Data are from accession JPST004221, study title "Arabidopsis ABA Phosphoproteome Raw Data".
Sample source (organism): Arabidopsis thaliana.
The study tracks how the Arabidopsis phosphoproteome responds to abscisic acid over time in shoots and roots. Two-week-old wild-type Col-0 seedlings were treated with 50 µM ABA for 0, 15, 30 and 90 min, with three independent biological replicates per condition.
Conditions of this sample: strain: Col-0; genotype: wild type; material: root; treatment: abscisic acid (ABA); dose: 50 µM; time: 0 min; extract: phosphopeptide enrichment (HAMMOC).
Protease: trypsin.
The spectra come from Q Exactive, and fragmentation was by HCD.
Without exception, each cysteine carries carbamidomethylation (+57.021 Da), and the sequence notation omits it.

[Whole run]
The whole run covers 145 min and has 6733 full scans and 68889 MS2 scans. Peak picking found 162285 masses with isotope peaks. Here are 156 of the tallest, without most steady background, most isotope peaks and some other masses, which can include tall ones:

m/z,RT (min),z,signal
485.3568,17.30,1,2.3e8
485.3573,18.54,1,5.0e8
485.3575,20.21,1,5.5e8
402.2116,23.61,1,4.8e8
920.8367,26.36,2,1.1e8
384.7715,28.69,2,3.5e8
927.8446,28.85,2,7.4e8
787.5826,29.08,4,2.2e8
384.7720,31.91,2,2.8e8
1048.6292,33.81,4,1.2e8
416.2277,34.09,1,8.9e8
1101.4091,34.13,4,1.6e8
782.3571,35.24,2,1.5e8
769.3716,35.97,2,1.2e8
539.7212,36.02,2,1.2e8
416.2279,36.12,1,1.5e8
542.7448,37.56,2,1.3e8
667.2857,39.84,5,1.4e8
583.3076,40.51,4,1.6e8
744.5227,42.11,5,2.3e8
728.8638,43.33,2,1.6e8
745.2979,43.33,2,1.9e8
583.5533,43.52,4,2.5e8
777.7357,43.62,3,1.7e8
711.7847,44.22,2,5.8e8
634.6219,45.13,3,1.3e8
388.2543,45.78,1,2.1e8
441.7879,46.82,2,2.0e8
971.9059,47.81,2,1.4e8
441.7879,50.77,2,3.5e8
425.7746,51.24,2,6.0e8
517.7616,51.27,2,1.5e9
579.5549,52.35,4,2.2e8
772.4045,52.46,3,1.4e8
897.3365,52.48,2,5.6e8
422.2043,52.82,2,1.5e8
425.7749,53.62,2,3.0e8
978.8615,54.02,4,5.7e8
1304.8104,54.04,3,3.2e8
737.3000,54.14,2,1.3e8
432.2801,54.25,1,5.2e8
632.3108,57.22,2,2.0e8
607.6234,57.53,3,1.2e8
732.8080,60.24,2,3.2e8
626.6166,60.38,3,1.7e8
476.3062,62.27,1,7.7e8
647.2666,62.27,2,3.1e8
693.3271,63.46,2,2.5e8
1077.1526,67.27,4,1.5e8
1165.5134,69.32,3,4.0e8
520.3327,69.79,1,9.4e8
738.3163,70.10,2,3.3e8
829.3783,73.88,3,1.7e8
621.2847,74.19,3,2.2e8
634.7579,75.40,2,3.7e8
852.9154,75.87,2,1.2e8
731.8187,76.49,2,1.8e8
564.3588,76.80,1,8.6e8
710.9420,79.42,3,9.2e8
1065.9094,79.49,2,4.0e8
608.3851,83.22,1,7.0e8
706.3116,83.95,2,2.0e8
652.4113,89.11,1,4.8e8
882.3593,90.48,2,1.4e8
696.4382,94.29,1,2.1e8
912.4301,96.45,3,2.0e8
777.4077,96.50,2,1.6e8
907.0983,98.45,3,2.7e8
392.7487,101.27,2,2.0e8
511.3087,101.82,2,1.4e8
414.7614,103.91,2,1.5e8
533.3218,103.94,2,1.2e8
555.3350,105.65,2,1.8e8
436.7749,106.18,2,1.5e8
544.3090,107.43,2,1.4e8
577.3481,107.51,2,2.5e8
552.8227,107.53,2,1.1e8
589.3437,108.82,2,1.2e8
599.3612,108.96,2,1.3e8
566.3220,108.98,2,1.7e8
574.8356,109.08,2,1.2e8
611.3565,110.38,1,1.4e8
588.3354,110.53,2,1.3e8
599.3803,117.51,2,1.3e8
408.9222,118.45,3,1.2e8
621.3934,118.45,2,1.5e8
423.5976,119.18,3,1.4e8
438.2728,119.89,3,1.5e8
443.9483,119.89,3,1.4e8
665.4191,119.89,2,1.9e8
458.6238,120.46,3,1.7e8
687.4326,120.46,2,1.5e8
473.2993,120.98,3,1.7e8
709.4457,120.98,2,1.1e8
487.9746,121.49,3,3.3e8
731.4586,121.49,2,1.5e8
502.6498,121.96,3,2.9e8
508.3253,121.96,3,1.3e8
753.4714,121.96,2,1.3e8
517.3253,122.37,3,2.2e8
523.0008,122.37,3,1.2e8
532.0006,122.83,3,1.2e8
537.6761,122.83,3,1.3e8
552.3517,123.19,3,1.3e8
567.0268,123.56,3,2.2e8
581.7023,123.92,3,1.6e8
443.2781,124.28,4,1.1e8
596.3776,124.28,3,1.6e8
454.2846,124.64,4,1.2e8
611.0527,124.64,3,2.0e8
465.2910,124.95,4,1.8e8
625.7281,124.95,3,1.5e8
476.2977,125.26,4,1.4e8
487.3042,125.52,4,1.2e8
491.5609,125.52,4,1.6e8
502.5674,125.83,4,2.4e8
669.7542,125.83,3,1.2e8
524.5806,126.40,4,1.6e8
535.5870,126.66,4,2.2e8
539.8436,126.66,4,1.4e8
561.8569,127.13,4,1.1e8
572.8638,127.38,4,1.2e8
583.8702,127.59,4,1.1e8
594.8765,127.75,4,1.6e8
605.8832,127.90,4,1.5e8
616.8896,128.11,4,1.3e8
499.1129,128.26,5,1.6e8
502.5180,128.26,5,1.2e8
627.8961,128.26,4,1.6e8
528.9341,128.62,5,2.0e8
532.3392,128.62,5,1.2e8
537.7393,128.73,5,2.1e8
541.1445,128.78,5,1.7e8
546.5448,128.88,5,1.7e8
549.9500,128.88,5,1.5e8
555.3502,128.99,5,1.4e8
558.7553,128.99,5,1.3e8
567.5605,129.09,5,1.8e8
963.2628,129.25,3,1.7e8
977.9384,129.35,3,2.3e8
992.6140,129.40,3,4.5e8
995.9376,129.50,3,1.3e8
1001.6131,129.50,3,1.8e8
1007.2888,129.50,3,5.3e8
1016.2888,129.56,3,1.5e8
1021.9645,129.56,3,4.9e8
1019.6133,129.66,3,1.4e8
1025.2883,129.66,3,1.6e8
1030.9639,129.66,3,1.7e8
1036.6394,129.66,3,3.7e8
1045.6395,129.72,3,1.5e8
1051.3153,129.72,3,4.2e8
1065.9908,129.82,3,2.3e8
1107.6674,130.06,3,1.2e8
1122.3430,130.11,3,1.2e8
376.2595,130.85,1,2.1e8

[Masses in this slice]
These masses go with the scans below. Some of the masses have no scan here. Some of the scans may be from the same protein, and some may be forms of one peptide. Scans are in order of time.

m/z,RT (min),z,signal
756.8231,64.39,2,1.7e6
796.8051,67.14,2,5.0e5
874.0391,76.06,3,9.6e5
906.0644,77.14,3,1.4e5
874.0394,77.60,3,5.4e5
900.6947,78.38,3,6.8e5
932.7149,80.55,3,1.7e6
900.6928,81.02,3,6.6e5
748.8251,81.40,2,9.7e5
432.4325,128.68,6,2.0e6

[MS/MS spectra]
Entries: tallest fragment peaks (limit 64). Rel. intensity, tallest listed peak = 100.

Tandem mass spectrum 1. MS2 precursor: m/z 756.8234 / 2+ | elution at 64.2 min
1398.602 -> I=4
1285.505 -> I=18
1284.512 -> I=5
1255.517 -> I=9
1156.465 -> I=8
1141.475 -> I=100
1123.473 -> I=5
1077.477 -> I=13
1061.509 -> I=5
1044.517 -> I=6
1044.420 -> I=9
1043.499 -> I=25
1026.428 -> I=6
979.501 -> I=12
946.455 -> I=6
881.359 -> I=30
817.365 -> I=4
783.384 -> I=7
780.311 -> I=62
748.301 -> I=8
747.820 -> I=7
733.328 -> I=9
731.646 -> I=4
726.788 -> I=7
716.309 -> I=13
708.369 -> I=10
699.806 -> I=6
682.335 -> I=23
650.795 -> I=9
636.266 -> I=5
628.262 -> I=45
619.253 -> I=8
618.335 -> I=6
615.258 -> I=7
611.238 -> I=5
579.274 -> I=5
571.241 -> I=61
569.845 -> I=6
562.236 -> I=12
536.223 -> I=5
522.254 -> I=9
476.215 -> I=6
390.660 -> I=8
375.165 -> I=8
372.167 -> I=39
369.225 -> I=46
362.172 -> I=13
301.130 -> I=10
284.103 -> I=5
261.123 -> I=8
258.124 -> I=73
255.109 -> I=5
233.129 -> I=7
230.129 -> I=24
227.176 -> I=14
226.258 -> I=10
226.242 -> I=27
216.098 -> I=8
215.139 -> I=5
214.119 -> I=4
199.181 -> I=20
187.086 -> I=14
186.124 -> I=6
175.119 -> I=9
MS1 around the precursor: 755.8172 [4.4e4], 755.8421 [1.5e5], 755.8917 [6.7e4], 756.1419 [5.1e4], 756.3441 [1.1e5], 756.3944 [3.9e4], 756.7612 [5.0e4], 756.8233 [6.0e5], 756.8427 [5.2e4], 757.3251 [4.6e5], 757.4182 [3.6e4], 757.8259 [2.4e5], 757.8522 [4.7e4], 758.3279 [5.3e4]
Assignment: AWNPYTPM[Oxidation]S[Phospho]PPR, 99%
Labelled peaks:
1398.602 -> I=4 ?
1285.505 -> I=18 ?
1284.512 -> I=5 ?
1255.517 -> I=9 y10
1156.465 -> I=8 ?
1141.475 -> I=100 y9
1123.473 -> I=5 y9-H2O
1077.477 -> I=13 y9-CH4SO
1061.509 -> I=5 ?
1044.517 -> I=6 ?
1044.420 -> I=9 y8
1043.499 -> I=25 y9-H3PO4
1026.428 -> I=6 ?
979.501 -> I=12 ?
946.455 -> I=6 ?
881.359 -> I=30 y7
817.365 -> I=4 y7-CH4SO
783.384 -> I=7 y7-H3PO4
780.311 -> I=62 y6
748.301 -> I=8 precursor-NH3 2+
747.820 -> I=7 precursor-H2O 2+
733.328 -> I=9 b6
731.646 -> I=4 ?
726.788 -> I=7 ?
716.309 -> I=13 b6-NH3
708.369 -> I=10 ?
699.806 -> I=6 ?
682.335 -> I=23 y6-H3PO4
650.795 -> I=9 ?
636.266 -> I=5 ?
628.262 -> I=45 y10 2+
619.253 -> I=8 y10-H2O 2+
618.335 -> I=6 ?
615.258 -> I=7 b5-NH3
611.238 -> I=5 ?
579.274 -> I=5 y10-H3PO4 2+
571.241 -> I=61 y9 2+
569.845 -> I=6 ?
562.236 -> I=12 y9-H2O 2+
536.223 -> I=5 y4
522.254 -> I=9 y9-H3PO4 2+
476.215 -> I=6 NPYT internal
390.660 -> I=8 y6 2+
375.165 -> I=8 NPY internal
372.167 -> I=39 b3
369.225 -> I=46 y3
362.172 -> I=13 PYT internal
301.130 -> I=10 WN internal
284.103 -> I=5 ?
261.123 -> I=8 PY internal
258.124 -> I=73 b2
255.109 -> I=5 ?
233.129 -> I=7 PY-CO internal
230.129 -> I=24 a2
227.176 -> I=14 ?
226.258 -> I=10 ?
226.242 -> I=27 ?
216.098 -> I=8 ?
215.139 -> I=5 ?
214.119 -> I=4 ?
199.181 -> I=20 ?
187.086 -> I=14 ?
186.124 -> I=6 ?
175.119 -> I=9 y1

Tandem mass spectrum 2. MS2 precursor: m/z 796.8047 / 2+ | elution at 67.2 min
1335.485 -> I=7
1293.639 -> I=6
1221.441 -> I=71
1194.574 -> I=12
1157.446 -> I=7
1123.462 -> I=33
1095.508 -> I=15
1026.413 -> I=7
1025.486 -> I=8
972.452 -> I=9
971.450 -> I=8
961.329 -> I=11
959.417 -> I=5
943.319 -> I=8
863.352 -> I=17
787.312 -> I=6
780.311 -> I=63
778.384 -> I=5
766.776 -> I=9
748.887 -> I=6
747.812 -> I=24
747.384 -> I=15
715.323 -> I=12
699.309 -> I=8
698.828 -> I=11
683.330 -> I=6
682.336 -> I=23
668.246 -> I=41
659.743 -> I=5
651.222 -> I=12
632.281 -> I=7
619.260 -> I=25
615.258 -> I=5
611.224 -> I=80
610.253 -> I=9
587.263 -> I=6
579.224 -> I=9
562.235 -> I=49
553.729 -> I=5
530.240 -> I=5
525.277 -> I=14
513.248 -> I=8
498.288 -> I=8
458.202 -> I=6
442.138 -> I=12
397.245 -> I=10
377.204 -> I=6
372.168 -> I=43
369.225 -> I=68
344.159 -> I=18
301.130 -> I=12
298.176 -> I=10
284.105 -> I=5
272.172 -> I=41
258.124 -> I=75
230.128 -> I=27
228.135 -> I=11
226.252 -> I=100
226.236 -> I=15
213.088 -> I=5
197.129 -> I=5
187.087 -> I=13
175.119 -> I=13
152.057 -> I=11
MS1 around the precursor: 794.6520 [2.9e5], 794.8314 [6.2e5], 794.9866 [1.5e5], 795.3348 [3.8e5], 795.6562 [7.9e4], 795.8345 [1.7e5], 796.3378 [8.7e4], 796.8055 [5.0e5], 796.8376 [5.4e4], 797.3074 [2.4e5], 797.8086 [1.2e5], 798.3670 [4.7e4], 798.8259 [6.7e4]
Against scan 1, this peptide measures about 79.96 Da heavier. Shared peaks include that scan's b2, b3, y1, y3 and y6. Moved by the same mass, divided by the ion's charge: that scan's y7 to 961.329, y9 to 1221.441, y9 2+ to 611.224, y10 to 1335.485, y10 2+ to 668.246.
Assignment: AWNPYT[Phospho]PM[Oxidation]S[Phospho]PPR, 99%
Labelled peaks:
1335.485 -> I=7 y10
1293.639 -> I=6 ?
1221.441 -> I=71 y9
1194.574 -> I=12 ?
1157.446 -> I=7 y9-CH4SO
1123.462 -> I=33 y9-H3PO4
1095.508 -> I=15 ?
1026.413 -> I=7 y8-H3PO4
1025.486 -> I=8 ?
972.452 -> I=9 ?
971.450 -> I=8 ?
961.329 -> I=11 y7
959.417 -> I=5 b8-H3PO4
943.319 -> I=8 y7-H2O
863.352 -> I=17 y7-H3PO4
787.312 -> I=6 ?
780.311 -> I=63 y6
778.384 -> I=5 ?
766.776 -> I=9 ?
748.887 -> I=6 ?
747.812 -> I=24 precursor-H3PO4 2+
747.384 -> I=15 ?
715.323 -> I=12 b6-H3PO4
699.309 -> I=8 ?
698.828 -> I=11 ?
683.330 -> I=6 ?
682.336 -> I=23 y6-H3PO4
668.246 -> I=41 y10 2+
659.743 -> I=5 ?
651.222 -> I=12 ?
632.281 -> I=7 b5
619.260 -> I=25 y10-H3PO4 2+
615.258 -> I=5 b5-NH3
611.224 -> I=80 y9 2+
610.253 -> I=9 ?
587.263 -> I=6 ?
579.224 -> I=9 y9-CH4SO 2+
562.235 -> I=49 y9-H3PO4 2+
553.729 -> I=5 ?
530.240 -> I=5 ?
525.277 -> I=14 ?
513.248 -> I=8 ?
498.288 -> I=8 ?
458.202 -> I=6 ?
442.138 -> I=12 PYT[Phospho] internal
397.245 -> I=10 ?
377.204 -> I=6 ?
372.168 -> I=43 b3
369.225 -> I=68 y3
344.159 -> I=18 ?
301.130 -> I=12 WN internal
298.176 -> I=10 ?
284.105 -> I=5 ?
272.172 -> I=41 y2
258.124 -> I=75 b2
230.128 -> I=27 a2
228.135 -> I=11 ?
226.252 -> I=100 ?
226.236 -> I=15 ?
213.088 -> I=5 ?
197.129 -> I=5 ?
187.087 -> I=13 ?
175.119 -> I=13 y1
152.057 -> I=11 ?

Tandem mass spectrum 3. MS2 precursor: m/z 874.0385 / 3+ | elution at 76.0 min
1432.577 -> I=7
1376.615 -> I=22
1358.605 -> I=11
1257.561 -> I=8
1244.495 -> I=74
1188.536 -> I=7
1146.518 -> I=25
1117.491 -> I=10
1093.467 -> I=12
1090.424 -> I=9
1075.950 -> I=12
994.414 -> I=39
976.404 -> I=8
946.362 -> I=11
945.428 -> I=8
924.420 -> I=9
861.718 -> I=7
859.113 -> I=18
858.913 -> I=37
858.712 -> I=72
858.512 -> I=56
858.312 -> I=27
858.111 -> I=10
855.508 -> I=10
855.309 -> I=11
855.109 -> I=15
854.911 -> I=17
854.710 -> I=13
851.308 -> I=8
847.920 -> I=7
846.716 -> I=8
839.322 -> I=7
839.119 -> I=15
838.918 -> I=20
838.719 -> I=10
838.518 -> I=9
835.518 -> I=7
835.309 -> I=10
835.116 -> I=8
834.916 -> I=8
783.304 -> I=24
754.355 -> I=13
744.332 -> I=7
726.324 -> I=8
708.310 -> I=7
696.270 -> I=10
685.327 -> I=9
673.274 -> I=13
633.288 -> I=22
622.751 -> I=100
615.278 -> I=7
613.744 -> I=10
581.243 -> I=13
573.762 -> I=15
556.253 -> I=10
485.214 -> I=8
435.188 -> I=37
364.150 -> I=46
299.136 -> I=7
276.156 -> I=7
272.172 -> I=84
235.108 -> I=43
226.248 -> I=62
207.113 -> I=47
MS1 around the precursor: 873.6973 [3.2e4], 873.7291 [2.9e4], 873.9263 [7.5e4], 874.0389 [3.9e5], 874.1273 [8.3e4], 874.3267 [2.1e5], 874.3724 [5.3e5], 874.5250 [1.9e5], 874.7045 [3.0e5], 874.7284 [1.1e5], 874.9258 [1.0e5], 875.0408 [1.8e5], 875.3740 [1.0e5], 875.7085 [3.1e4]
Assignment: AYEAPTPGSGWASTPGGSYSDAGT[Phospho]PR, 99%
Labelled peaks:
1432.577 -> I=7 y14
1376.615 -> I=22 b14
1358.605 -> I=11 b14-H2O
1257.561 -> I=8 b13-H2O
1244.495 -> I=74 y12
1188.536 -> I=7 b12
1146.518 -> I=25 y12-H3PO4
1117.491 -> I=10 b11
1093.467 -> I=12 y22 2+
1090.424 -> I=9 y10
1075.950 -> I=12 ?
994.414 -> I=39 y20 2+
976.404 -> I=8 ?
946.362 -> I=11 y8
945.428 -> I=8 y20-H3PO4 2+
924.420 -> I=9 ?
861.718 -> I=7 ?
859.113 -> I=18 ?
858.913 -> I=37 ?
858.712 -> I=72 ?
858.512 -> I=56 ?
858.312 -> I=27 ?
858.111 -> I=10 ?
855.508 -> I=10 ?
855.309 -> I=11 ?
855.109 -> I=15 ?
854.911 -> I=17 ?
854.710 -> I=13 ?
851.308 -> I=8 ?
847.920 -> I=7 ?
846.716 -> I=8 ?
839.322 -> I=7 ?
839.119 -> I=15 ?
838.918 -> I=20 ?
838.719 -> I=10 ?
838.518 -> I=9 ?
835.518 -> I=7 ?
835.309 -> I=10 ?
835.116 -> I=8 ?
834.916 -> I=8 ?
783.304 -> I=24 y7
754.355 -> I=13 ?
744.332 -> I=7 ?
726.324 -> I=8 ?
708.310 -> I=7 ?
696.270 -> I=10 y6
685.327 -> I=9 y7-H3PO4
673.274 -> I=13 y13 2+
633.288 -> I=22 b6
622.751 -> I=100 y12 2+
615.278 -> I=7 b6-H2O
613.744 -> I=10 y12-H2O 2+
581.243 -> I=13 y5
573.762 -> I=15 y12-H3PO4 2+
556.253 -> I=10 PGSGWA internal
485.214 -> I=8 PGSGW internal
435.188 -> I=37 b4
364.150 -> I=46 b3
299.136 -> I=7 PGSG internal
276.156 -> I=7 ?
272.172 -> I=84 y2
235.108 -> I=43 b2
226.248 -> I=62 ?
207.113 -> I=47 a2

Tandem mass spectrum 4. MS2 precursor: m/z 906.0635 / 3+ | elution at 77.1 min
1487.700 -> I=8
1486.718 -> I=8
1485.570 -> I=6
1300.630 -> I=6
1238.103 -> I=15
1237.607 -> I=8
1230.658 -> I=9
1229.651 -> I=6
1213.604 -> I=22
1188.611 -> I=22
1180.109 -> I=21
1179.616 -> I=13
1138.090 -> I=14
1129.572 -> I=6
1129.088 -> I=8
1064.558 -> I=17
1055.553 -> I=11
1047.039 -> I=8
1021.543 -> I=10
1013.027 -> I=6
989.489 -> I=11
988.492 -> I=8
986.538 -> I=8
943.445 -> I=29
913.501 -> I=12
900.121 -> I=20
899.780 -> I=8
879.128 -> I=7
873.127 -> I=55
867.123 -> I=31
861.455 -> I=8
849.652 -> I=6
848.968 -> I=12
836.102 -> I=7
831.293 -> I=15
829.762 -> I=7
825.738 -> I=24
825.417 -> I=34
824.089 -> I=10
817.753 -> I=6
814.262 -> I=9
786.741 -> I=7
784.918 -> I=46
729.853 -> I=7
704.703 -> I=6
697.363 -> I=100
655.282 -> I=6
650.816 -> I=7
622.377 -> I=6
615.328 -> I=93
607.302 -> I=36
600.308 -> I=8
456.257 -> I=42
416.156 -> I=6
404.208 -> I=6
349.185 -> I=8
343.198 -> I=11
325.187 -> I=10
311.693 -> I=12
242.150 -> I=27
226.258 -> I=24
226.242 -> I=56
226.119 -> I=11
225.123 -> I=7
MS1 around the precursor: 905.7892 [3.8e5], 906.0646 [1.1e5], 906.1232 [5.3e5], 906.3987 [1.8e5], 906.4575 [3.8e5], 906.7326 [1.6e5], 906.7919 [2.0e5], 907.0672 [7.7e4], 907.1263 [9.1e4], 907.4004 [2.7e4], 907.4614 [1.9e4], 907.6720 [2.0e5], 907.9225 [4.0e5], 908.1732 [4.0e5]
Assignment: DNWEDGNPGSWGTSPQYQPGSPPSR, 90%
Labelled peaks:
1487.700 -> I=8 ?
1486.718 -> I=8 ?
1485.570 -> I=6 b14-H2O
1300.630 -> I=6 y12
1238.103 -> I=15 ?
1237.607 -> I=8 ?
1230.658 -> I=9 ?
1229.651 -> I=6 ?
1213.604 -> I=22 y11
1188.611 -> I=22 ?
1180.109 -> I=21 ?
1179.616 -> I=13 ?
1138.090 -> I=14 ?
1129.572 -> I=6 ?
1129.088 -> I=8 ?
1064.558 -> I=17 ?
1055.553 -> I=11 ?
1047.039 -> I=8 ?
1021.543 -> I=10 ?
1013.027 -> I=6 ?
989.489 -> I=11 ?
988.492 -> I=8 y9
986.538 -> I=8 ?
943.445 -> I=29 y18 2+
913.501 -> I=12 ?
900.121 -> I=20 ?
899.780 -> I=8 ?
879.128 -> I=7 ?
873.127 -> I=55 ?
867.123 -> I=31 ?
861.455 -> I=8 ?
849.652 -> I=6 ?
848.968 -> I=12 ?
836.102 -> I=7 ?
831.293 -> I=15 b7
829.762 -> I=7 ?
825.738 -> I=24 ?
825.417 -> I=34 y8
824.089 -> I=10 ?
817.753 -> I=6 ?
814.262 -> I=9 b7-NH3
786.741 -> I=7 ?
784.918 -> I=46 ?
729.853 -> I=7 y14 2+
704.703 -> I=6 ?
697.363 -> I=100 y7
655.282 -> I=6 ?
650.816 -> I=7 y12 2+
622.377 -> I=6 ?
615.328 -> I=93 ?
607.302 -> I=36 y11 2+
600.308 -> I=8 y6
456.257 -> I=42 y4
416.156 -> I=6 b3
404.208 -> I=6 y8-H2O 2+
349.185 -> I=8 y7 2+
343.198 -> I=11 ?
325.187 -> I=10 ?
311.693 -> I=12 ?
242.150 -> I=27 ?
226.258 -> I=24 ?
226.242 -> I=56 ?
226.119 -> I=11 ?
225.123 -> I=7 ?

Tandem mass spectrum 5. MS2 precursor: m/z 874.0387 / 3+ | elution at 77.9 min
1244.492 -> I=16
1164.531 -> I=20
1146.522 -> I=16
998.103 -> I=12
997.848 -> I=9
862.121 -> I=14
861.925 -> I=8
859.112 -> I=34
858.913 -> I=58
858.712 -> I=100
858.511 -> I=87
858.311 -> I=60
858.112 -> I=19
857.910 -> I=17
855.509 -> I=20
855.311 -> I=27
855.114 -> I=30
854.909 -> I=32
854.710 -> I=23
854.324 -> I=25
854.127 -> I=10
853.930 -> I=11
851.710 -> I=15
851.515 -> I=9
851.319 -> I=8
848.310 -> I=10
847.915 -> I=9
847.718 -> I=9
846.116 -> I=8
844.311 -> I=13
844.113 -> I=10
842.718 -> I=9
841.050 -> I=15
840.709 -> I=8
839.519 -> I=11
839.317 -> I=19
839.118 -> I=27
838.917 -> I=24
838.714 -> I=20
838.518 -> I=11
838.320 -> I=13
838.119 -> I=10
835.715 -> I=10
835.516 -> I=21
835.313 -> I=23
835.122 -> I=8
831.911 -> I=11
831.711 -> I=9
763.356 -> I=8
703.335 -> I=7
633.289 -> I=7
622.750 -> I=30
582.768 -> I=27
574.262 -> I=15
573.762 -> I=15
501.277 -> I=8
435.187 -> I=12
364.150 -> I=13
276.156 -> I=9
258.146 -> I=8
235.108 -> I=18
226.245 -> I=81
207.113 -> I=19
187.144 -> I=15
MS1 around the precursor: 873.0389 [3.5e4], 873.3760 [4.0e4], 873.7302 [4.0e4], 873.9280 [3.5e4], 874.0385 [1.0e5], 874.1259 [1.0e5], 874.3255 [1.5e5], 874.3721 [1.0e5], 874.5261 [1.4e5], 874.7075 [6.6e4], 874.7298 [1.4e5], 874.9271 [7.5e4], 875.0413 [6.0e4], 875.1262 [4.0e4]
The same precursor as scan 3, but 2 min later. A modification may sit on another residue here, which would move the fragments between the two sites. Shared peaks include that scan's b2, b3, b4, b6, y12 and y12 2+.
Assignment: AYEAPTPGSGWASTPGGS[Phospho]YSDAGTPR, 75%; AYEAPTPGSGWASTPGGSYS[Phospho]DAGTPR, 5%
Positional isomers that this scan does not fully resolve.
Labelled peaks, assuming the first:
1244.492 -> I=16 y12
1164.531 -> I=20 ?
1146.522 -> I=16 y12-H3PO4
998.103 -> I=12 ?
997.848 -> I=9 ?
862.121 -> I=14 ?
861.925 -> I=8 ?
859.112 -> I=34 ?
858.913 -> I=58 ?
858.712 -> I=100 ?
858.511 -> I=87 ?
858.311 -> I=60 ?
858.112 -> I=19 ?
857.910 -> I=17 ?
855.509 -> I=20 ?
855.311 -> I=27 ?
855.114 -> I=30 ?
854.909 -> I=32 ?
854.710 -> I=23 ?
854.324 -> I=25 ?
854.127 -> I=10 ?
853.930 -> I=11 ?
851.710 -> I=15 ?
851.515 -> I=9 ?
851.319 -> I=8 ?
848.310 -> I=10 ?
847.915 -> I=9 ?
847.718 -> I=9 ?
846.116 -> I=8 ?
844.311 -> I=13 ?
844.113 -> I=10 ?
842.718 -> I=9 ?
841.050 -> I=15 ?
840.709 -> I=8 ?
839.519 -> I=11 ?
839.317 -> I=19 ?
839.118 -> I=27 ?
838.917 -> I=24 ?
838.714 -> I=20 ?
838.518 -> I=11 ?
838.320 -> I=13 ?
838.119 -> I=10 ?
835.715 -> I=10 ?
835.516 -> I=21 ?
835.313 -> I=23 ?
835.122 -> I=8 ?
831.911 -> I=11 ?
831.711 -> I=9 ?
763.356 -> I=8 ?
703.335 -> I=7 y7
633.289 -> I=7 b6
622.750 -> I=30 y12 2+
582.768 -> I=27 ?
574.262 -> I=15 y12-H3PO4 2+ isotope
573.762 -> I=15 y12-H3PO4 2+
501.277 -> I=8 y5
435.187 -> I=12 b4
364.150 -> I=13 b3
276.156 -> I=9 ?
258.146 -> I=8 ?
235.108 -> I=18 b2
226.245 -> I=81 ?
207.113 -> I=19 a2
187.144 -> I=15 ?

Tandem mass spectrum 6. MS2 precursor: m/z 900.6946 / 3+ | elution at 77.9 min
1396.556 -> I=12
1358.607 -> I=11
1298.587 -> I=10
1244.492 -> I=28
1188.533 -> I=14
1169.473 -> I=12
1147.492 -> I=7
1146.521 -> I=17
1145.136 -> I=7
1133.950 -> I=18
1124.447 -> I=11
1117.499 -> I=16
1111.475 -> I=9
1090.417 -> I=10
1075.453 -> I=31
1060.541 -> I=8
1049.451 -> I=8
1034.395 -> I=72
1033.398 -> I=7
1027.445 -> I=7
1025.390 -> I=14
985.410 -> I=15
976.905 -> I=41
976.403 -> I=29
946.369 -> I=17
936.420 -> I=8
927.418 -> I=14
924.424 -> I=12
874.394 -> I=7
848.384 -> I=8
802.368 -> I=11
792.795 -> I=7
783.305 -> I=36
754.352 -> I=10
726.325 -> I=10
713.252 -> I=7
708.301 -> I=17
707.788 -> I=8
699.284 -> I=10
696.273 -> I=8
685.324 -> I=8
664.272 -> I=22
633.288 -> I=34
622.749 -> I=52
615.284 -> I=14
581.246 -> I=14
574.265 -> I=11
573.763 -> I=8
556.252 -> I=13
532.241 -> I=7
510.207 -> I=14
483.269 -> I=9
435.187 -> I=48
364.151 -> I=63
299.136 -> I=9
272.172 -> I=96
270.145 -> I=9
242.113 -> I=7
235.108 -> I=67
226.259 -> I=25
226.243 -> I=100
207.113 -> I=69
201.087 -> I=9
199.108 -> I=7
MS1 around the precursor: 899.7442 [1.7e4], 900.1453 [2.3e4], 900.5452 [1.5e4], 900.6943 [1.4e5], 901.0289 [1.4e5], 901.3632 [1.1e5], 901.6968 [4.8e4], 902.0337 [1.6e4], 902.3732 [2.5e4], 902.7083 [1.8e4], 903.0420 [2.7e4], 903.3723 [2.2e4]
Against scan 3, the neutral mass is about 79.97 Da heavier. The peaks in common include that scan's y2, y5, y6, y7, y8, y10, y12 and y12 2+. Moved by the same mass, divided by the ion's charge: that scan's y13 2+ to 713.252, y20 2+ to 1034.395.
Assignment: AYEAPTPGSGWAST[Phospho]PGGSYSDAGT[Phospho]PR, 95%
Labelled peaks:
1396.556 -> I=12 ?
1358.607 -> I=11 b14-H3PO4
1298.587 -> I=10 ?
1244.492 -> I=28 y12
1188.533 -> I=14 b12
1169.473 -> I=12 ?
1147.492 -> I=7 ?
1146.521 -> I=17 y12-H3PO4
1145.136 -> I=7 ?
1133.950 -> I=18 ?
1124.447 -> I=11 y22-H2O 2+
1117.499 -> I=16 b11
1111.475 -> I=9 ?
1090.417 -> I=10 y10
1075.453 -> I=31 ?
1060.541 -> I=8 ?
1049.451 -> I=8 ?
1034.395 -> I=72 y20 2+
1033.398 -> I=7 y9
1027.445 -> I=7 ?
1025.390 -> I=14 y20-H2O 2+
985.410 -> I=15 y20-H3PO4 2+
976.905 -> I=41 ?
976.403 -> I=29 ?
946.369 -> I=17 y8
936.420 -> I=8 ?
927.418 -> I=14 ?
924.424 -> I=12 ?
874.394 -> I=7 b9
848.384 -> I=8 y8-H3PO4
802.368 -> I=11 ?
792.795 -> I=7 ?
783.305 -> I=36 y7
754.352 -> I=10 ?
726.325 -> I=10 ?
713.252 -> I=7 y13 2+
708.301 -> I=17 ?
707.788 -> I=8 y14-H3PO4 2+
699.284 -> I=10 ?
696.273 -> I=8 y6
685.324 -> I=8 y7-H3PO4
664.272 -> I=22 y13-H3PO4 2+
633.288 -> I=34 b6
622.749 -> I=52 y12 2+
615.284 -> I=14 b6-H2O
581.246 -> I=14 y5
574.265 -> I=11 y12-H3PO4 2+ isotope
573.763 -> I=8 y12-H3PO4 2+
556.252 -> I=13 PGSGWA internal
532.241 -> I=7 b5
510.207 -> I=14 y4
483.269 -> I=9 y5-H3PO4
435.187 -> I=48 b4
364.151 -> I=63 b3
299.136 -> I=9 PGSG internal
272.172 -> I=96 y2
270.145 -> I=9 APT internal
242.113 -> I=7 PGS internal
235.108 -> I=67 b2
226.259 -> I=25 ?
226.243 -> I=100 ?
207.113 -> I=69 a2
201.087 -> I=9 EA internal
199.108 -> I=7 PT internal

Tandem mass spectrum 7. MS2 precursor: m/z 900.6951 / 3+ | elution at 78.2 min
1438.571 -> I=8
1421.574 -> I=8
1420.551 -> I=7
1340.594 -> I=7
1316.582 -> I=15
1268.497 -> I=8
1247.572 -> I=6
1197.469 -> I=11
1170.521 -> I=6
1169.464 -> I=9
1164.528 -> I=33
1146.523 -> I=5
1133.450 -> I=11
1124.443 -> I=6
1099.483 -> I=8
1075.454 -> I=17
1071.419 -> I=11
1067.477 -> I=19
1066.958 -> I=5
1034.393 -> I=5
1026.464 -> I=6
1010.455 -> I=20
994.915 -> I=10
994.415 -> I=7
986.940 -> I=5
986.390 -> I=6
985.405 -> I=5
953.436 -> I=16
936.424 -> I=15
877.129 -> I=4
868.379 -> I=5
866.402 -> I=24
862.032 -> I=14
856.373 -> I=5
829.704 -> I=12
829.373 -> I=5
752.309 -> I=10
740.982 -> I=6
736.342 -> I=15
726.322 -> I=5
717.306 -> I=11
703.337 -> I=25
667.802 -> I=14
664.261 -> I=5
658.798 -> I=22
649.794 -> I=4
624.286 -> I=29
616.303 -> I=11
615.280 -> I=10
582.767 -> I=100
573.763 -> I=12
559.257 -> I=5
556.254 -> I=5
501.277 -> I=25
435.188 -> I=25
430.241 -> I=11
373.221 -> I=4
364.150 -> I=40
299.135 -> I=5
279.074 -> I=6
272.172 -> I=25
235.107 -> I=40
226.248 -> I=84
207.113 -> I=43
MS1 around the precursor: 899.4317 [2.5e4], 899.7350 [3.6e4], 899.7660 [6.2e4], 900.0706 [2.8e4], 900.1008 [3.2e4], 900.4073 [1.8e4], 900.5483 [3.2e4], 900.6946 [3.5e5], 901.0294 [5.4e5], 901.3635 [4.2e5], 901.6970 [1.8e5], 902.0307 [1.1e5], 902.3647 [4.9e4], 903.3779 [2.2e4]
The same precursor as scan 6 and at about the same time. A modification may sit on another residue here, which would move the fragments between the two sites. Shared peaks include that scan's b2, b3, b4, y2 and y20 2+.
Assignment: AYEAPTPGS[Phospho]GWAST[Phospho]PGGSYSDAGTPR, 55%; AYEAPT[Phospho]PGSGWAST[Phospho]PGGSYSDAGTPR, 40%
Positional isomers that this scan does not fully resolve.
Labelled peaks, assuming the first:
1438.571 -> I=8 b14-H3PO4
1421.574 -> I=8 ?
1420.551 -> I=7 ?
1340.594 -> I=7 ?
1316.582 -> I=15 ?
1268.497 -> I=8 b12
1247.572 -> I=6 y13-H3PO4
1197.469 -> I=11 b11
1170.521 -> I=6 b12-H3PO4
1169.464 -> I=9 a11
1164.528 -> I=33 y12
1146.523 -> I=5 y12-H2O
1133.450 -> I=11 y22 2+
1124.443 -> I=6 y22-H2O 2+
1099.483 -> I=8 b11-H3PO4
1075.454 -> I=17 ?
1071.419 -> I=11 ?
1067.477 -> I=19 y11
1066.958 -> I=5 ?
1034.393 -> I=5 y20 2+
1026.464 -> I=6 ?
1010.455 -> I=20 y10
994.915 -> I=10 ?
994.415 -> I=7 ?
986.940 -> I=5 ?
986.390 -> I=6 ?
985.405 -> I=5 y20-H3PO4 2+
953.436 -> I=16 y9
936.424 -> I=15 ?
877.129 -> I=4 ?
868.379 -> I=5 ?
866.402 -> I=24 y8
862.032 -> I=14 ?
856.373 -> I=5 ?
829.704 -> I=12 ?
829.373 -> I=5 ?
752.309 -> I=10 y15 2+
740.982 -> I=6 ?
736.342 -> I=15 ?
726.322 -> I=5 ?
717.306 -> I=11 ?
703.337 -> I=25 y7
667.802 -> I=14 y14-H3PO4 2+
664.261 -> I=5 ?
658.798 -> I=22 ?
649.794 -> I=4 ?
624.286 -> I=29 y13-H3PO4 2+
616.303 -> I=11 y6
615.280 -> I=10 b6-H2O
582.767 -> I=100 y12 2+
573.763 -> I=12 y12-H2O 2+
559.257 -> I=5 ?
556.254 -> I=5 ?
501.277 -> I=25 y5
435.188 -> I=25 b4
430.241 -> I=11 y4
373.221 -> I=4 y3
364.150 -> I=40 b3
299.135 -> I=5 PGGS internal
279.074 -> I=6 T[Phospho]P internal
272.172 -> I=25 y2
235.107 -> I=40 b2
226.248 -> I=84 ?
207.113 -> I=43 a2

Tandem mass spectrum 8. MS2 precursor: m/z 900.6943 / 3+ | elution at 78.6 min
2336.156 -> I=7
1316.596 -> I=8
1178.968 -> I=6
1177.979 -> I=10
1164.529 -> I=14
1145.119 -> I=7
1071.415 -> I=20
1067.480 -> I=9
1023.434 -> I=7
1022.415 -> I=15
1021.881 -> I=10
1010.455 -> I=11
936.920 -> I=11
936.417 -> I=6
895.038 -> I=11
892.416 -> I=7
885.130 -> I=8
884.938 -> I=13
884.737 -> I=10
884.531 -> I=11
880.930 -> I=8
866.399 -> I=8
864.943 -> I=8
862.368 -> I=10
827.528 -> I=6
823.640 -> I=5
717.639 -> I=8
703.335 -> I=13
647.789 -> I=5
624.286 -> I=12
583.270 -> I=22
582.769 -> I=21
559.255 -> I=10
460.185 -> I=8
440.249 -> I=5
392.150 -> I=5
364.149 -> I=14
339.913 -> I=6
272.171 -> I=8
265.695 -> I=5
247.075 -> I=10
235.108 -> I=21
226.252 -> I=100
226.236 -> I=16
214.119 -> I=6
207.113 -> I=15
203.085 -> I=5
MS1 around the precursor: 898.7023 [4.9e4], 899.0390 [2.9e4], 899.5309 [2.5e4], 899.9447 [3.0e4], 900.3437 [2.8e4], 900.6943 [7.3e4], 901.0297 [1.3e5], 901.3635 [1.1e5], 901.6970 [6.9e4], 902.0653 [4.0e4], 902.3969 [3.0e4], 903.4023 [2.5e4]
Assignment: AYEAPT[Phospho]PGSGWAST[Phospho]PGGSYSDAGTPR, 35%; AYEAPTPGSGWAS[Phospho]T[Phospho]PGGSYSDAGTPR, 25%; AYEAPTPGS[Phospho]GWAST[Phospho]PGGSYSDAGTPR, 15%; AYEAPT[Phospho]PGSGWAS[Phospho]TPGGSYSDAGTPR, 5%
Positional isomers that this scan does not fully resolve.
Labelled peaks, assuming the first:
2336.156 -> I=7 ?
1316.596 -> I=8 ?
1178.968 -> I=6 ?
1177.979 -> I=10 ?
1164.529 -> I=14 y12
1145.119 -> I=7 ?
1071.415 -> I=20 ?
1067.480 -> I=9 y11
1023.434 -> I=7 ?
1022.415 -> I=15 ?
1021.881 -> I=10 ?
1010.455 -> I=11 y10
936.920 -> I=11 ?
936.417 -> I=6 y9-NH3
895.038 -> I=11 ?
892.416 -> I=7 ?
885.130 -> I=8 ?
884.938 -> I=13 ?
884.737 -> I=10 ?
884.531 -> I=11 ?
880.930 -> I=8 ?
866.399 -> I=8 y8
864.943 -> I=8 ?
862.368 -> I=10 ?
827.528 -> I=6 ?
823.640 -> I=5 ?
717.639 -> I=8 ?
703.335 -> I=13 y7
647.789 -> I=5 ?
624.286 -> I=12 y13-H3PO4 2+
583.270 -> I=22 y12 2+ isotope
582.769 -> I=21 y12 2+
559.255 -> I=10 ?
460.185 -> I=8 ?
440.249 -> I=5 ?
392.150 -> I=5 ?
364.149 -> I=14 b3
339.913 -> I=6 ?
272.171 -> I=8 y2
265.695 -> I=5 ?
247.075 -> I=10 ?
235.108 -> I=21 b2
226.252 -> I=100 ?
226.236 -> I=16 ?
214.119 -> I=6 ?
207.113 -> I=15 a2
203.085 -> I=5 ?

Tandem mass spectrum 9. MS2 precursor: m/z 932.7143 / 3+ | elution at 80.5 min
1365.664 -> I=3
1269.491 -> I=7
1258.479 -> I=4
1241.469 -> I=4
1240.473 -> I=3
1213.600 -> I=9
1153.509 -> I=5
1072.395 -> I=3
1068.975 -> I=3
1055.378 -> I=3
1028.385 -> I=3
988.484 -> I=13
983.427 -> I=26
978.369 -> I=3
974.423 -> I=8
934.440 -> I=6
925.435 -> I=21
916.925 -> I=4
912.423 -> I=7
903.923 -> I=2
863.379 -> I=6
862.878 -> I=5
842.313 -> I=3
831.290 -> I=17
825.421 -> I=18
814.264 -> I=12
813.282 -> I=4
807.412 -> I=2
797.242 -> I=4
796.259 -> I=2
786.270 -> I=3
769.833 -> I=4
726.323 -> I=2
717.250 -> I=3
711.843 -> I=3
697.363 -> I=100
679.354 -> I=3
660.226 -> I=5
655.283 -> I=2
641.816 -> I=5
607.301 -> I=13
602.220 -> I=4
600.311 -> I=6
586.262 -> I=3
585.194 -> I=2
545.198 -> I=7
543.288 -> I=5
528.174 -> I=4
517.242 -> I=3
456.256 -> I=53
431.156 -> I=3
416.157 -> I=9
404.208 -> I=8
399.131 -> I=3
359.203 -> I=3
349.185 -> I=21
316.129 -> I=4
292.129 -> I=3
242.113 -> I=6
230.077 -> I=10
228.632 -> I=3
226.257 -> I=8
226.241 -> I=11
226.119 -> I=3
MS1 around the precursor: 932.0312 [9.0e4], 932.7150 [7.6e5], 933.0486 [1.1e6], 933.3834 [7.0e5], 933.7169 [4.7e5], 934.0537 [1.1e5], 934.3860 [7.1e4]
Compared with scan 4, this peptide measures about 79.95 Da heavier. Shared peaks include that scan's y4, y6, y7, y7 2+, y8, y9, y11 and y11 2+. Shifted by that mass, divided by the ion's charge: scan 4's y14 2+ to 769.833, y18 2+ to 983.427.
Assignment: DNWEDGNPGSWGTS[Phospho]PQYQPGSPPSR, 95%; DNWEDGNPGSWGT[Phospho]SPQYQPGSPPSR, 5%
Positional isomers that this scan does not fully resolve.
Labelled peaks, assuming the first:
1365.664 -> I=3 ?
1269.491 -> I=7 ?
1258.479 -> I=4 b11
1241.469 -> I=4 b11-H2O isotope
1240.473 -> I=3 b11-H2O
1213.600 -> I=9 y11
1153.509 -> I=5 ?
1072.395 -> I=3 b10
1068.975 -> I=3 ?
1055.378 -> I=3 b10-NH3
1028.385 -> I=3 ?
988.484 -> I=13 y9
983.427 -> I=26 y18 2+
978.369 -> I=3 ?
974.423 -> I=8 y18-H2O 2+
934.440 -> I=6 y18-H3PO4 2+
925.435 -> I=21 ?
916.925 -> I=4 ?
912.423 -> I=7 ?
903.923 -> I=2 ?
863.379 -> I=6 y15 2+ isotope
862.878 -> I=5 y15 2+
842.313 -> I=3 ?
831.290 -> I=17 b7
825.421 -> I=18 y8
814.264 -> I=12 b7-NH3
813.282 -> I=4 b7-H2O
807.412 -> I=2 y8-H2O
797.242 -> I=4 ?
796.259 -> I=2 ?
786.270 -> I=3 ?
769.833 -> I=4 y14 2+
726.323 -> I=2 ?
717.250 -> I=3 b6
711.843 -> I=3 ?
697.363 -> I=100 y7
679.354 -> I=3 y7-H2O
660.226 -> I=5 b5
655.283 -> I=2 ?
641.816 -> I=5 y12-H3PO4 2+
607.301 -> I=13 y11 2+
602.220 -> I=4 ?
600.311 -> I=6 y6
586.262 -> I=3 PGSWGT internal
585.194 -> I=2 ?
545.198 -> I=7 b4
543.288 -> I=5 y5
528.174 -> I=4 b4-NH3
517.242 -> I=3 PQYQ internal
456.256 -> I=53 y4
431.156 -> I=3 WED internal
416.157 -> I=9 b3
404.208 -> I=8 y8-H2O 2+
399.131 -> I=3 b3-NH3
359.203 -> I=3 y3
349.185 -> I=21 y7 2+
316.129 -> I=4 WE internal
292.129 -> I=3 QY internal
242.113 -> I=6 PGS internal
230.077 -> I=10 b2
228.632 -> I=3 y4 2+
226.257 -> I=8 ?
226.241 -> I=11 ?
226.119 -> I=3 PQ internal

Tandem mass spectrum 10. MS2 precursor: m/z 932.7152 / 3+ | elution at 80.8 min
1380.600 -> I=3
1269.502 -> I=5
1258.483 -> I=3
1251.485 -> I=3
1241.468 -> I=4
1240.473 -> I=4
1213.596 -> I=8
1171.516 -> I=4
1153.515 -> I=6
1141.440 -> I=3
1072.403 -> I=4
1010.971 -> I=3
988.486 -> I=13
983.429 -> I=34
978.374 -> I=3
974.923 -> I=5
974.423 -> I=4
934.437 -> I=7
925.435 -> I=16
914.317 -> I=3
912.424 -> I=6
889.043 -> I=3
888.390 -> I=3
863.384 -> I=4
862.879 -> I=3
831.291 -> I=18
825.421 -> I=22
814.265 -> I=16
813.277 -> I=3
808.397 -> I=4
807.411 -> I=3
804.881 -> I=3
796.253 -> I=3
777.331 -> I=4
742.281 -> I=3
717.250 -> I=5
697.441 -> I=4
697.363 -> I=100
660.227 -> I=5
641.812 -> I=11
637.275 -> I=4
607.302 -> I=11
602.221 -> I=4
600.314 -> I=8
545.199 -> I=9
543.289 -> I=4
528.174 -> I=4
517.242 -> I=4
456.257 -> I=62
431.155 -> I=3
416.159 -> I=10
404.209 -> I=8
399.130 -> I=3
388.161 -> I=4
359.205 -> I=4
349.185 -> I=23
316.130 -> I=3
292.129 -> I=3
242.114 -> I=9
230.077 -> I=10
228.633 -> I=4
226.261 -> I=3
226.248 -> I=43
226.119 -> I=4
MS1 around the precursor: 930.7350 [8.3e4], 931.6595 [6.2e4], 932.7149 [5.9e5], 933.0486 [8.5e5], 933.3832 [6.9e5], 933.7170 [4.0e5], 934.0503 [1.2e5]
The same precursor as scan 9 and at about the same time. Shared peaks include scan 9's y7, y7 2+, y8, y9, y11, y11 2+, y15 2+ and y18 2+.
Assignment: DNWEDGNPGSWGTS[Phospho]PQYQPGSPPSR, 98%
Labelled peaks:
1380.600 -> I=3 y12
1269.502 -> I=5 ?
1258.483 -> I=3 b11
1251.485 -> I=3 ?
1241.468 -> I=4 b11-H2O isotope
1240.473 -> I=4 b11-H2O
1213.596 -> I=8 y11
1171.516 -> I=4 ?
1153.515 -> I=6 ?
1141.440 -> I=3 ?
1072.403 -> I=4 b10
1010.971 -> I=3 ?
988.486 -> I=13 y9
983.429 -> I=34 y18 2+
978.374 -> I=3 ?
974.923 -> I=5 y18-NH3 2+
974.423 -> I=4 y18-H2O 2+
934.437 -> I=7 y18-H3PO4 2+
925.435 -> I=16 ?
914.317 -> I=3 ?
912.424 -> I=6 ?
889.043 -> I=3 ?
888.390 -> I=3 ?
863.384 -> I=4 y15 2+ isotope
862.879 -> I=3 y15 2+
831.291 -> I=18 b7
825.421 -> I=22 y8
814.265 -> I=16 b7-NH3
813.277 -> I=3 b7-H2O
808.397 -> I=4 y8-NH3
807.411 -> I=3 y8-H2O
804.881 -> I=3 ?
796.253 -> I=3 ?
777.331 -> I=4 ?
742.281 -> I=3 ?
717.250 -> I=5 b6
697.441 -> I=4 ?
697.363 -> I=100 y7
660.227 -> I=5 b5
641.812 -> I=11 y12-H3PO4 2+
637.275 -> I=4 ?
607.302 -> I=11 y11 2+
602.221 -> I=4 ?
600.314 -> I=8 y6
545.199 -> I=9 b4
543.289 -> I=4 y5
528.174 -> I=4 b4-NH3
517.242 -> I=4 PQYQ internal
456.257 -> I=62 y4
431.155 -> I=3 WED internal
416.159 -> I=10 b3
404.209 -> I=8 y8-H2O 2+
399.130 -> I=3 b3-NH3
388.161 -> I=4 a3
359.205 -> I=4 y3
349.185 -> I=23 y7 2+
316.130 -> I=3 WE internal
292.129 -> I=3 QY internal
242.114 -> I=9 PGS internal
230.077 -> I=10 b2
228.633 -> I=4 y4 2+
226.261 -> I=3 ?
226.248 -> I=43 ?
226.119 -> I=4 PQ internal

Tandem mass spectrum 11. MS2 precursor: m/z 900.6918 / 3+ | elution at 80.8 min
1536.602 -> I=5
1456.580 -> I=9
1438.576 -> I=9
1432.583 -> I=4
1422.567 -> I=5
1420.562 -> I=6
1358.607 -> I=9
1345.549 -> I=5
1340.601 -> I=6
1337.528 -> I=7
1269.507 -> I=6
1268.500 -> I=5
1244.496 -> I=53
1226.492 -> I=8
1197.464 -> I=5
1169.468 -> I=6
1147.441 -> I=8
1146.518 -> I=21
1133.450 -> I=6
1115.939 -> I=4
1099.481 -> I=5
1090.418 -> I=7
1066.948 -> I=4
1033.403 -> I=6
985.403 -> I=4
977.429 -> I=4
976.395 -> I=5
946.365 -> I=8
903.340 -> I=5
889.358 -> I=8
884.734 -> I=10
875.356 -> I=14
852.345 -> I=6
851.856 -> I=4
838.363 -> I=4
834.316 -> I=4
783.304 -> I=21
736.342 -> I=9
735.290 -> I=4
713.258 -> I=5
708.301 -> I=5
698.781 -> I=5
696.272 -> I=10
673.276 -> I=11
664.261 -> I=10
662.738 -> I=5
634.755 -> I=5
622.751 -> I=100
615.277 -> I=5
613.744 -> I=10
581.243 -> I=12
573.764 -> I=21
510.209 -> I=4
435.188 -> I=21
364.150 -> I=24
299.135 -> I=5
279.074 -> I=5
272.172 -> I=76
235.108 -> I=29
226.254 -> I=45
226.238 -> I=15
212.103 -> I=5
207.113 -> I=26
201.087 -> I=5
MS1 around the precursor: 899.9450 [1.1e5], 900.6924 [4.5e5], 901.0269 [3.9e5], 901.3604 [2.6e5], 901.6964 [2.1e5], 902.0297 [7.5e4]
The same precursor as scan 6, but 3 min later. A modification may sit on another residue here, which would move the fragments between the two sites. The peaks in common include scan 6's y5, y6, y7, y8, y9, y10, y12 and y12 2+.
Assignment: AYEAPT[Phospho]PGSGWASTPGGSYSDAGT[Phospho]PR, 70%; AYEAPTPGS[Phospho]GWASTPGGSYSDAGT[Phospho]PR, 30%
Positional isomers that this scan does not fully resolve.
Labelled peaks, assuming the first:
1536.602 -> I=5 ?
1456.580 -> I=9 b14
1438.576 -> I=9 b14-H2O
1432.583 -> I=4 y14
1422.567 -> I=5 ?
1420.562 -> I=6 ?
1358.607 -> I=9 b14-H3PO4
1345.549 -> I=5 y13
1340.601 -> I=6 ?
1337.528 -> I=7 b13-H2O
1269.507 -> I=6 b12 isotope
1268.500 -> I=5 b12
1244.496 -> I=53 y12
1226.492 -> I=8 y12-H2O
1197.464 -> I=5 b11
1169.468 -> I=6 a11
1147.441 -> I=8 y11
1146.518 -> I=21 y12-H3PO4
1133.450 -> I=6 y22 2+
1115.939 -> I=4 ?
1099.481 -> I=5 b11-H3PO4
1090.418 -> I=7 y10
1066.948 -> I=4 ?
1033.403 -> I=6 y9
985.403 -> I=4 y20-H2O 2+
977.429 -> I=4 ?
976.395 -> I=5 ?
946.365 -> I=8 y8
903.340 -> I=5 ?
889.358 -> I=8 ?
884.734 -> I=10 ?
875.356 -> I=14 ?
852.345 -> I=6 ?
851.856 -> I=4 ?
838.363 -> I=4 ?
834.316 -> I=4 ?
783.304 -> I=21 y7
736.342 -> I=9 ?
735.290 -> I=4 ?
713.258 -> I=5 b6
708.301 -> I=5 ?
698.781 -> I=5 ?
696.272 -> I=10 y6
673.276 -> I=11 y13 2+
664.261 -> I=10 ?
662.738 -> I=5 ?
634.755 -> I=5 ?
622.751 -> I=100 y12 2+
615.277 -> I=5 b6-H3PO4
613.744 -> I=10 y12-H2O 2+
581.243 -> I=12 y5
573.764 -> I=21 y12-H3PO4 2+
510.209 -> I=4 y4
435.188 -> I=21 b4
364.150 -> I=24 b3
299.135 -> I=5 PGSG internal
279.074 -> I=5 PT[Phospho] internal
272.172 -> I=76 y2
235.108 -> I=29 b2
226.254 -> I=45 ?
226.238 -> I=15 ?
212.103 -> I=5 PGG internal
207.113 -> I=26 a2
201.087 -> I=5 EA internal

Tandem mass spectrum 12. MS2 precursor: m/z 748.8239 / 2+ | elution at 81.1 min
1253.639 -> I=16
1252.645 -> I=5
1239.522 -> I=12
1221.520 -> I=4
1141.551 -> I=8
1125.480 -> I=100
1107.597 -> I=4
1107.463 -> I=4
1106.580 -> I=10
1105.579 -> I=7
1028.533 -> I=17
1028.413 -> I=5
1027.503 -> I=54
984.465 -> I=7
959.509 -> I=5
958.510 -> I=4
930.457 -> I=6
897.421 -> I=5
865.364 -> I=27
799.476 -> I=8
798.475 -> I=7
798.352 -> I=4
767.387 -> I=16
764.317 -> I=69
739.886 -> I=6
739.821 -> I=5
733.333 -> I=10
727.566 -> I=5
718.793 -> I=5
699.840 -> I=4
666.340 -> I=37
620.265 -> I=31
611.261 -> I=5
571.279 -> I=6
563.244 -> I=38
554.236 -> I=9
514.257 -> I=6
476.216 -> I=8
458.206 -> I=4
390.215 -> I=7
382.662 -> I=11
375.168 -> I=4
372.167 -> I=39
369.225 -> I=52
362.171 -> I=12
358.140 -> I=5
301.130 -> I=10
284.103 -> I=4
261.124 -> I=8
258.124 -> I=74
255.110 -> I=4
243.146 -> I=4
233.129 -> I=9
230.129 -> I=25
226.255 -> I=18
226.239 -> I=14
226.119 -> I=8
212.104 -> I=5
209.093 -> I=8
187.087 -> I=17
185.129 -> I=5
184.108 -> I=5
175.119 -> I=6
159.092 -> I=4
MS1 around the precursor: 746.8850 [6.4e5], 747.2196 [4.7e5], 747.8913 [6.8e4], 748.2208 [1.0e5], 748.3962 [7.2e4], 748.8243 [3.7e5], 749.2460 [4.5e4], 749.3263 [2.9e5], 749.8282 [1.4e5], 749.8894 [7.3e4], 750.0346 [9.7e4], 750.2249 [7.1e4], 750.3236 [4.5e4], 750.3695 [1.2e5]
Relative to scan 1, the neutral mass is about 16.00 Da lighter. Shared peaks include scan 1's b2, b3, b6, y1 and y3. Shifted by that mass, divided by the ion's charge: that scan's y6 to 764.317, y6 2+ to 382.662, y7 to 865.364, y9 to 1125.480, y9 2+ to 563.244.
Assignment: AWNPYTPMS[Phospho]PPR, 99%
Labelled peaks:
1253.639 -> I=16 ?
1252.645 -> I=5 ?
1239.522 -> I=12 y10
1221.520 -> I=4 y10-H2O
1141.551 -> I=8 y10-H3PO4
1125.480 -> I=100 y9
1107.597 -> I=4 ?
1107.463 -> I=4 y9-H2O
1106.580 -> I=10 ?
1105.579 -> I=7 ?
1028.533 -> I=17 ?
1028.413 -> I=5 ?
1027.503 -> I=54 y9-H3PO4
984.465 -> I=7 ?
959.509 -> I=5 ?
958.510 -> I=4 ?
930.457 -> I=6 y8-H3PO4
897.421 -> I=5 ?
865.364 -> I=27 y7
799.476 -> I=8 ?
798.475 -> I=7 ?
798.352 -> I=4 ?
767.387 -> I=16 y7-H3PO4
764.317 -> I=69 y6
739.886 -> I=6 ?
739.821 -> I=5 precursor-H2O 2+
733.333 -> I=10 b6
727.566 -> I=5 ?
718.793 -> I=5 ?
699.840 -> I=4 precursor-H3PO4 2+
666.340 -> I=37 y6-H3PO4
620.265 -> I=31 y10 2+
611.261 -> I=5 y10-H2O 2+
571.279 -> I=6 y10-H3PO4 2+
563.244 -> I=38 y9 2+
554.236 -> I=9 y9-H2O 2+
514.257 -> I=6 y9-H3PO4 2+
476.216 -> I=8 NPYT internal
458.206 -> I=4 ?
390.215 -> I=7 ?
382.662 -> I=11 y6 2+
375.168 -> I=4 NPY internal
372.167 -> I=39 b3
369.225 -> I=52 y3
362.171 -> I=12 PYT internal
358.140 -> I=5 ?
301.130 -> I=10 WN internal
284.103 -> I=4 ?
261.124 -> I=8 PY internal
258.124 -> I=74 b2
255.110 -> I=4 ?
243.146 -> I=4 ?
233.129 -> I=9 PY-CO internal
230.129 -> I=25 a2
226.255 -> I=18 ?
226.239 -> I=14 ?
226.119 -> I=8 ?
212.104 -> I=5 NP internal
209.093 -> I=8 ?
187.087 -> I=17 ?
185.129 -> I=5 ?
184.108 -> I=5 NP-CO internal
175.119 -> I=6 y1
159.092 -> I=4 imm. W

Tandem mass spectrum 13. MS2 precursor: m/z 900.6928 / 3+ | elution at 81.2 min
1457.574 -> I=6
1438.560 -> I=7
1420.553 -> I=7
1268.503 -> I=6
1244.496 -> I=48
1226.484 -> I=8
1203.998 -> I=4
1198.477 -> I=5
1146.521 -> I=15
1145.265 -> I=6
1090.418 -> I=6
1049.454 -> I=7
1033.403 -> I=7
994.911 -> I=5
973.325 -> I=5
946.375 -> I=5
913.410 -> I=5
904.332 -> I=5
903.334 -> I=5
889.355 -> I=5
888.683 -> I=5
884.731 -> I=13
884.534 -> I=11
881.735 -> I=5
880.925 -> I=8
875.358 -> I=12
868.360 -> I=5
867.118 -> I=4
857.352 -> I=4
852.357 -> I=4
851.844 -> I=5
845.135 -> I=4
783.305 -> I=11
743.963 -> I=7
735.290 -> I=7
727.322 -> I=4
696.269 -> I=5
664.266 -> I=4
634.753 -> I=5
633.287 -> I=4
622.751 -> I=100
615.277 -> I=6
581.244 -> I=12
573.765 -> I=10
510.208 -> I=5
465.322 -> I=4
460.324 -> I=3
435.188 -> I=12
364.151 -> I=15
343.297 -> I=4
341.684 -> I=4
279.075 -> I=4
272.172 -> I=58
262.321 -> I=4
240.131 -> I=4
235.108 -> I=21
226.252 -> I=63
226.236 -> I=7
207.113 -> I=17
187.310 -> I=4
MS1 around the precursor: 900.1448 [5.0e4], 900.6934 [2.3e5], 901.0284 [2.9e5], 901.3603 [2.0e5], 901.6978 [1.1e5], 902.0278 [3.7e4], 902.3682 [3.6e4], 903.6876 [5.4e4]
The same precursor as scan 6, but 3 min later. A modification may sit on another residue here, which would move the fragments between the two sites. Recurring here: that scan's y5, y6, y7, y8, y9, y10, y12 and y12 2+.
Assignment: AYEAPTPGS[Phospho]GWASTPGGSYSDAGT[Phospho]PR, 80%; AYEAPT[Phospho]PGSGWASTPGGSYSDAGT[Phospho]PR, 15%
Positional isomers that this scan does not fully resolve.
Labelled peaks, assuming the first:
1457.574 -> I=6 ?
1438.560 -> I=7 b14-H2O
1420.553 -> I=7 ?
1268.503 -> I=6 b12
1244.496 -> I=48 y12
1226.484 -> I=8 y12-H2O
1203.998 -> I=4 ?
1198.477 -> I=5 ?
1146.521 -> I=15 y12-H3PO4
1145.265 -> I=6 ?
1090.418 -> I=6 y10
1049.454 -> I=7 ?
1033.403 -> I=7 y9
994.911 -> I=5 ?
973.325 -> I=5 ?
946.375 -> I=5 y8
913.410 -> I=5 b10-H3PO4
904.332 -> I=5 ?
903.334 -> I=5 ?
889.355 -> I=5 ?
888.683 -> I=5 ?
884.731 -> I=13 ?
884.534 -> I=11 ?
881.735 -> I=5 ?
880.925 -> I=8 ?
875.358 -> I=12 ?
868.360 -> I=5 ?
867.118 -> I=4 ?
857.352 -> I=4 ?
852.357 -> I=4 ?
851.844 -> I=5 ?
845.135 -> I=4 ?
783.305 -> I=11 y7
743.963 -> I=7 ?
735.290 -> I=7 ?
727.322 -> I=4 ?
696.269 -> I=5 y6
664.266 -> I=4 y13-H2O 2+
634.753 -> I=5 ?
633.287 -> I=4 b6
622.751 -> I=100 y12 2+
615.277 -> I=6 b6-H2O
581.244 -> I=12 y5
573.765 -> I=10 y12-H3PO4 2+
510.208 -> I=5 y4
465.322 -> I=4 ?
460.324 -> I=3 ?
435.188 -> I=12 b4
364.151 -> I=15 b3
343.297 -> I=4 ?
341.684 -> I=4 ?
279.075 -> I=4 T[Phospho]P internal
272.172 -> I=58 y2
262.321 -> I=4 ?
240.131 -> I=4 ?
235.108 -> I=21 b2
226.252 -> I=63 ?
226.236 -> I=7 ?
207.113 -> I=17 a2
187.310 -> I=4 ?

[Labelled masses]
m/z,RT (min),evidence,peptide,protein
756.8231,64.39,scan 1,AWNPYTPM[Oxidation]S[Phospho]PPR,At4g08350
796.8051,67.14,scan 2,AWNPYT[Phospho]PM[Oxidation]S[Phospho]PPR,At4g08350
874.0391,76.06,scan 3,AYEAPTPGSGWASTPGGSYSDAGT[Phospho]PR,At4g08350
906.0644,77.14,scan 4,DNWEDGNPGSWGTSPQYQPGSPPSR,At4g08350
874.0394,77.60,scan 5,AYEAPTPGSGWASTPGGS[Phospho]YSDAGTPR (site uncertain),At4g08350
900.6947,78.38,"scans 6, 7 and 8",AYEAPTPGSGWAST[Phospho]PGGSYSDAGT[Phospho]PR,At4g08350
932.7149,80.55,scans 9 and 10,DNWEDGNPGSWGTS[Phospho]PQYQPGSPPSR,At4g08350
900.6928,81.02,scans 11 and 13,AYEAPTPGS[Phospho]GWASTPGGSYSDAGT[Phospho]PR (site uncertain),At4g08350
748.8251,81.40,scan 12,AWNPYTPMS[Phospho]PPR,At4g08350
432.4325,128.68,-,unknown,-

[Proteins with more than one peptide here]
- Scans 1, 2, 3, 4, 5, 6, 7, 8, 9, 10, 11, 12 and 13: 3 peptides of Putative transcription elongation factor SPT5 homolog 1 (At4g08350, Q9STN3). These scans cover residues 814-876 of its 1041 residues.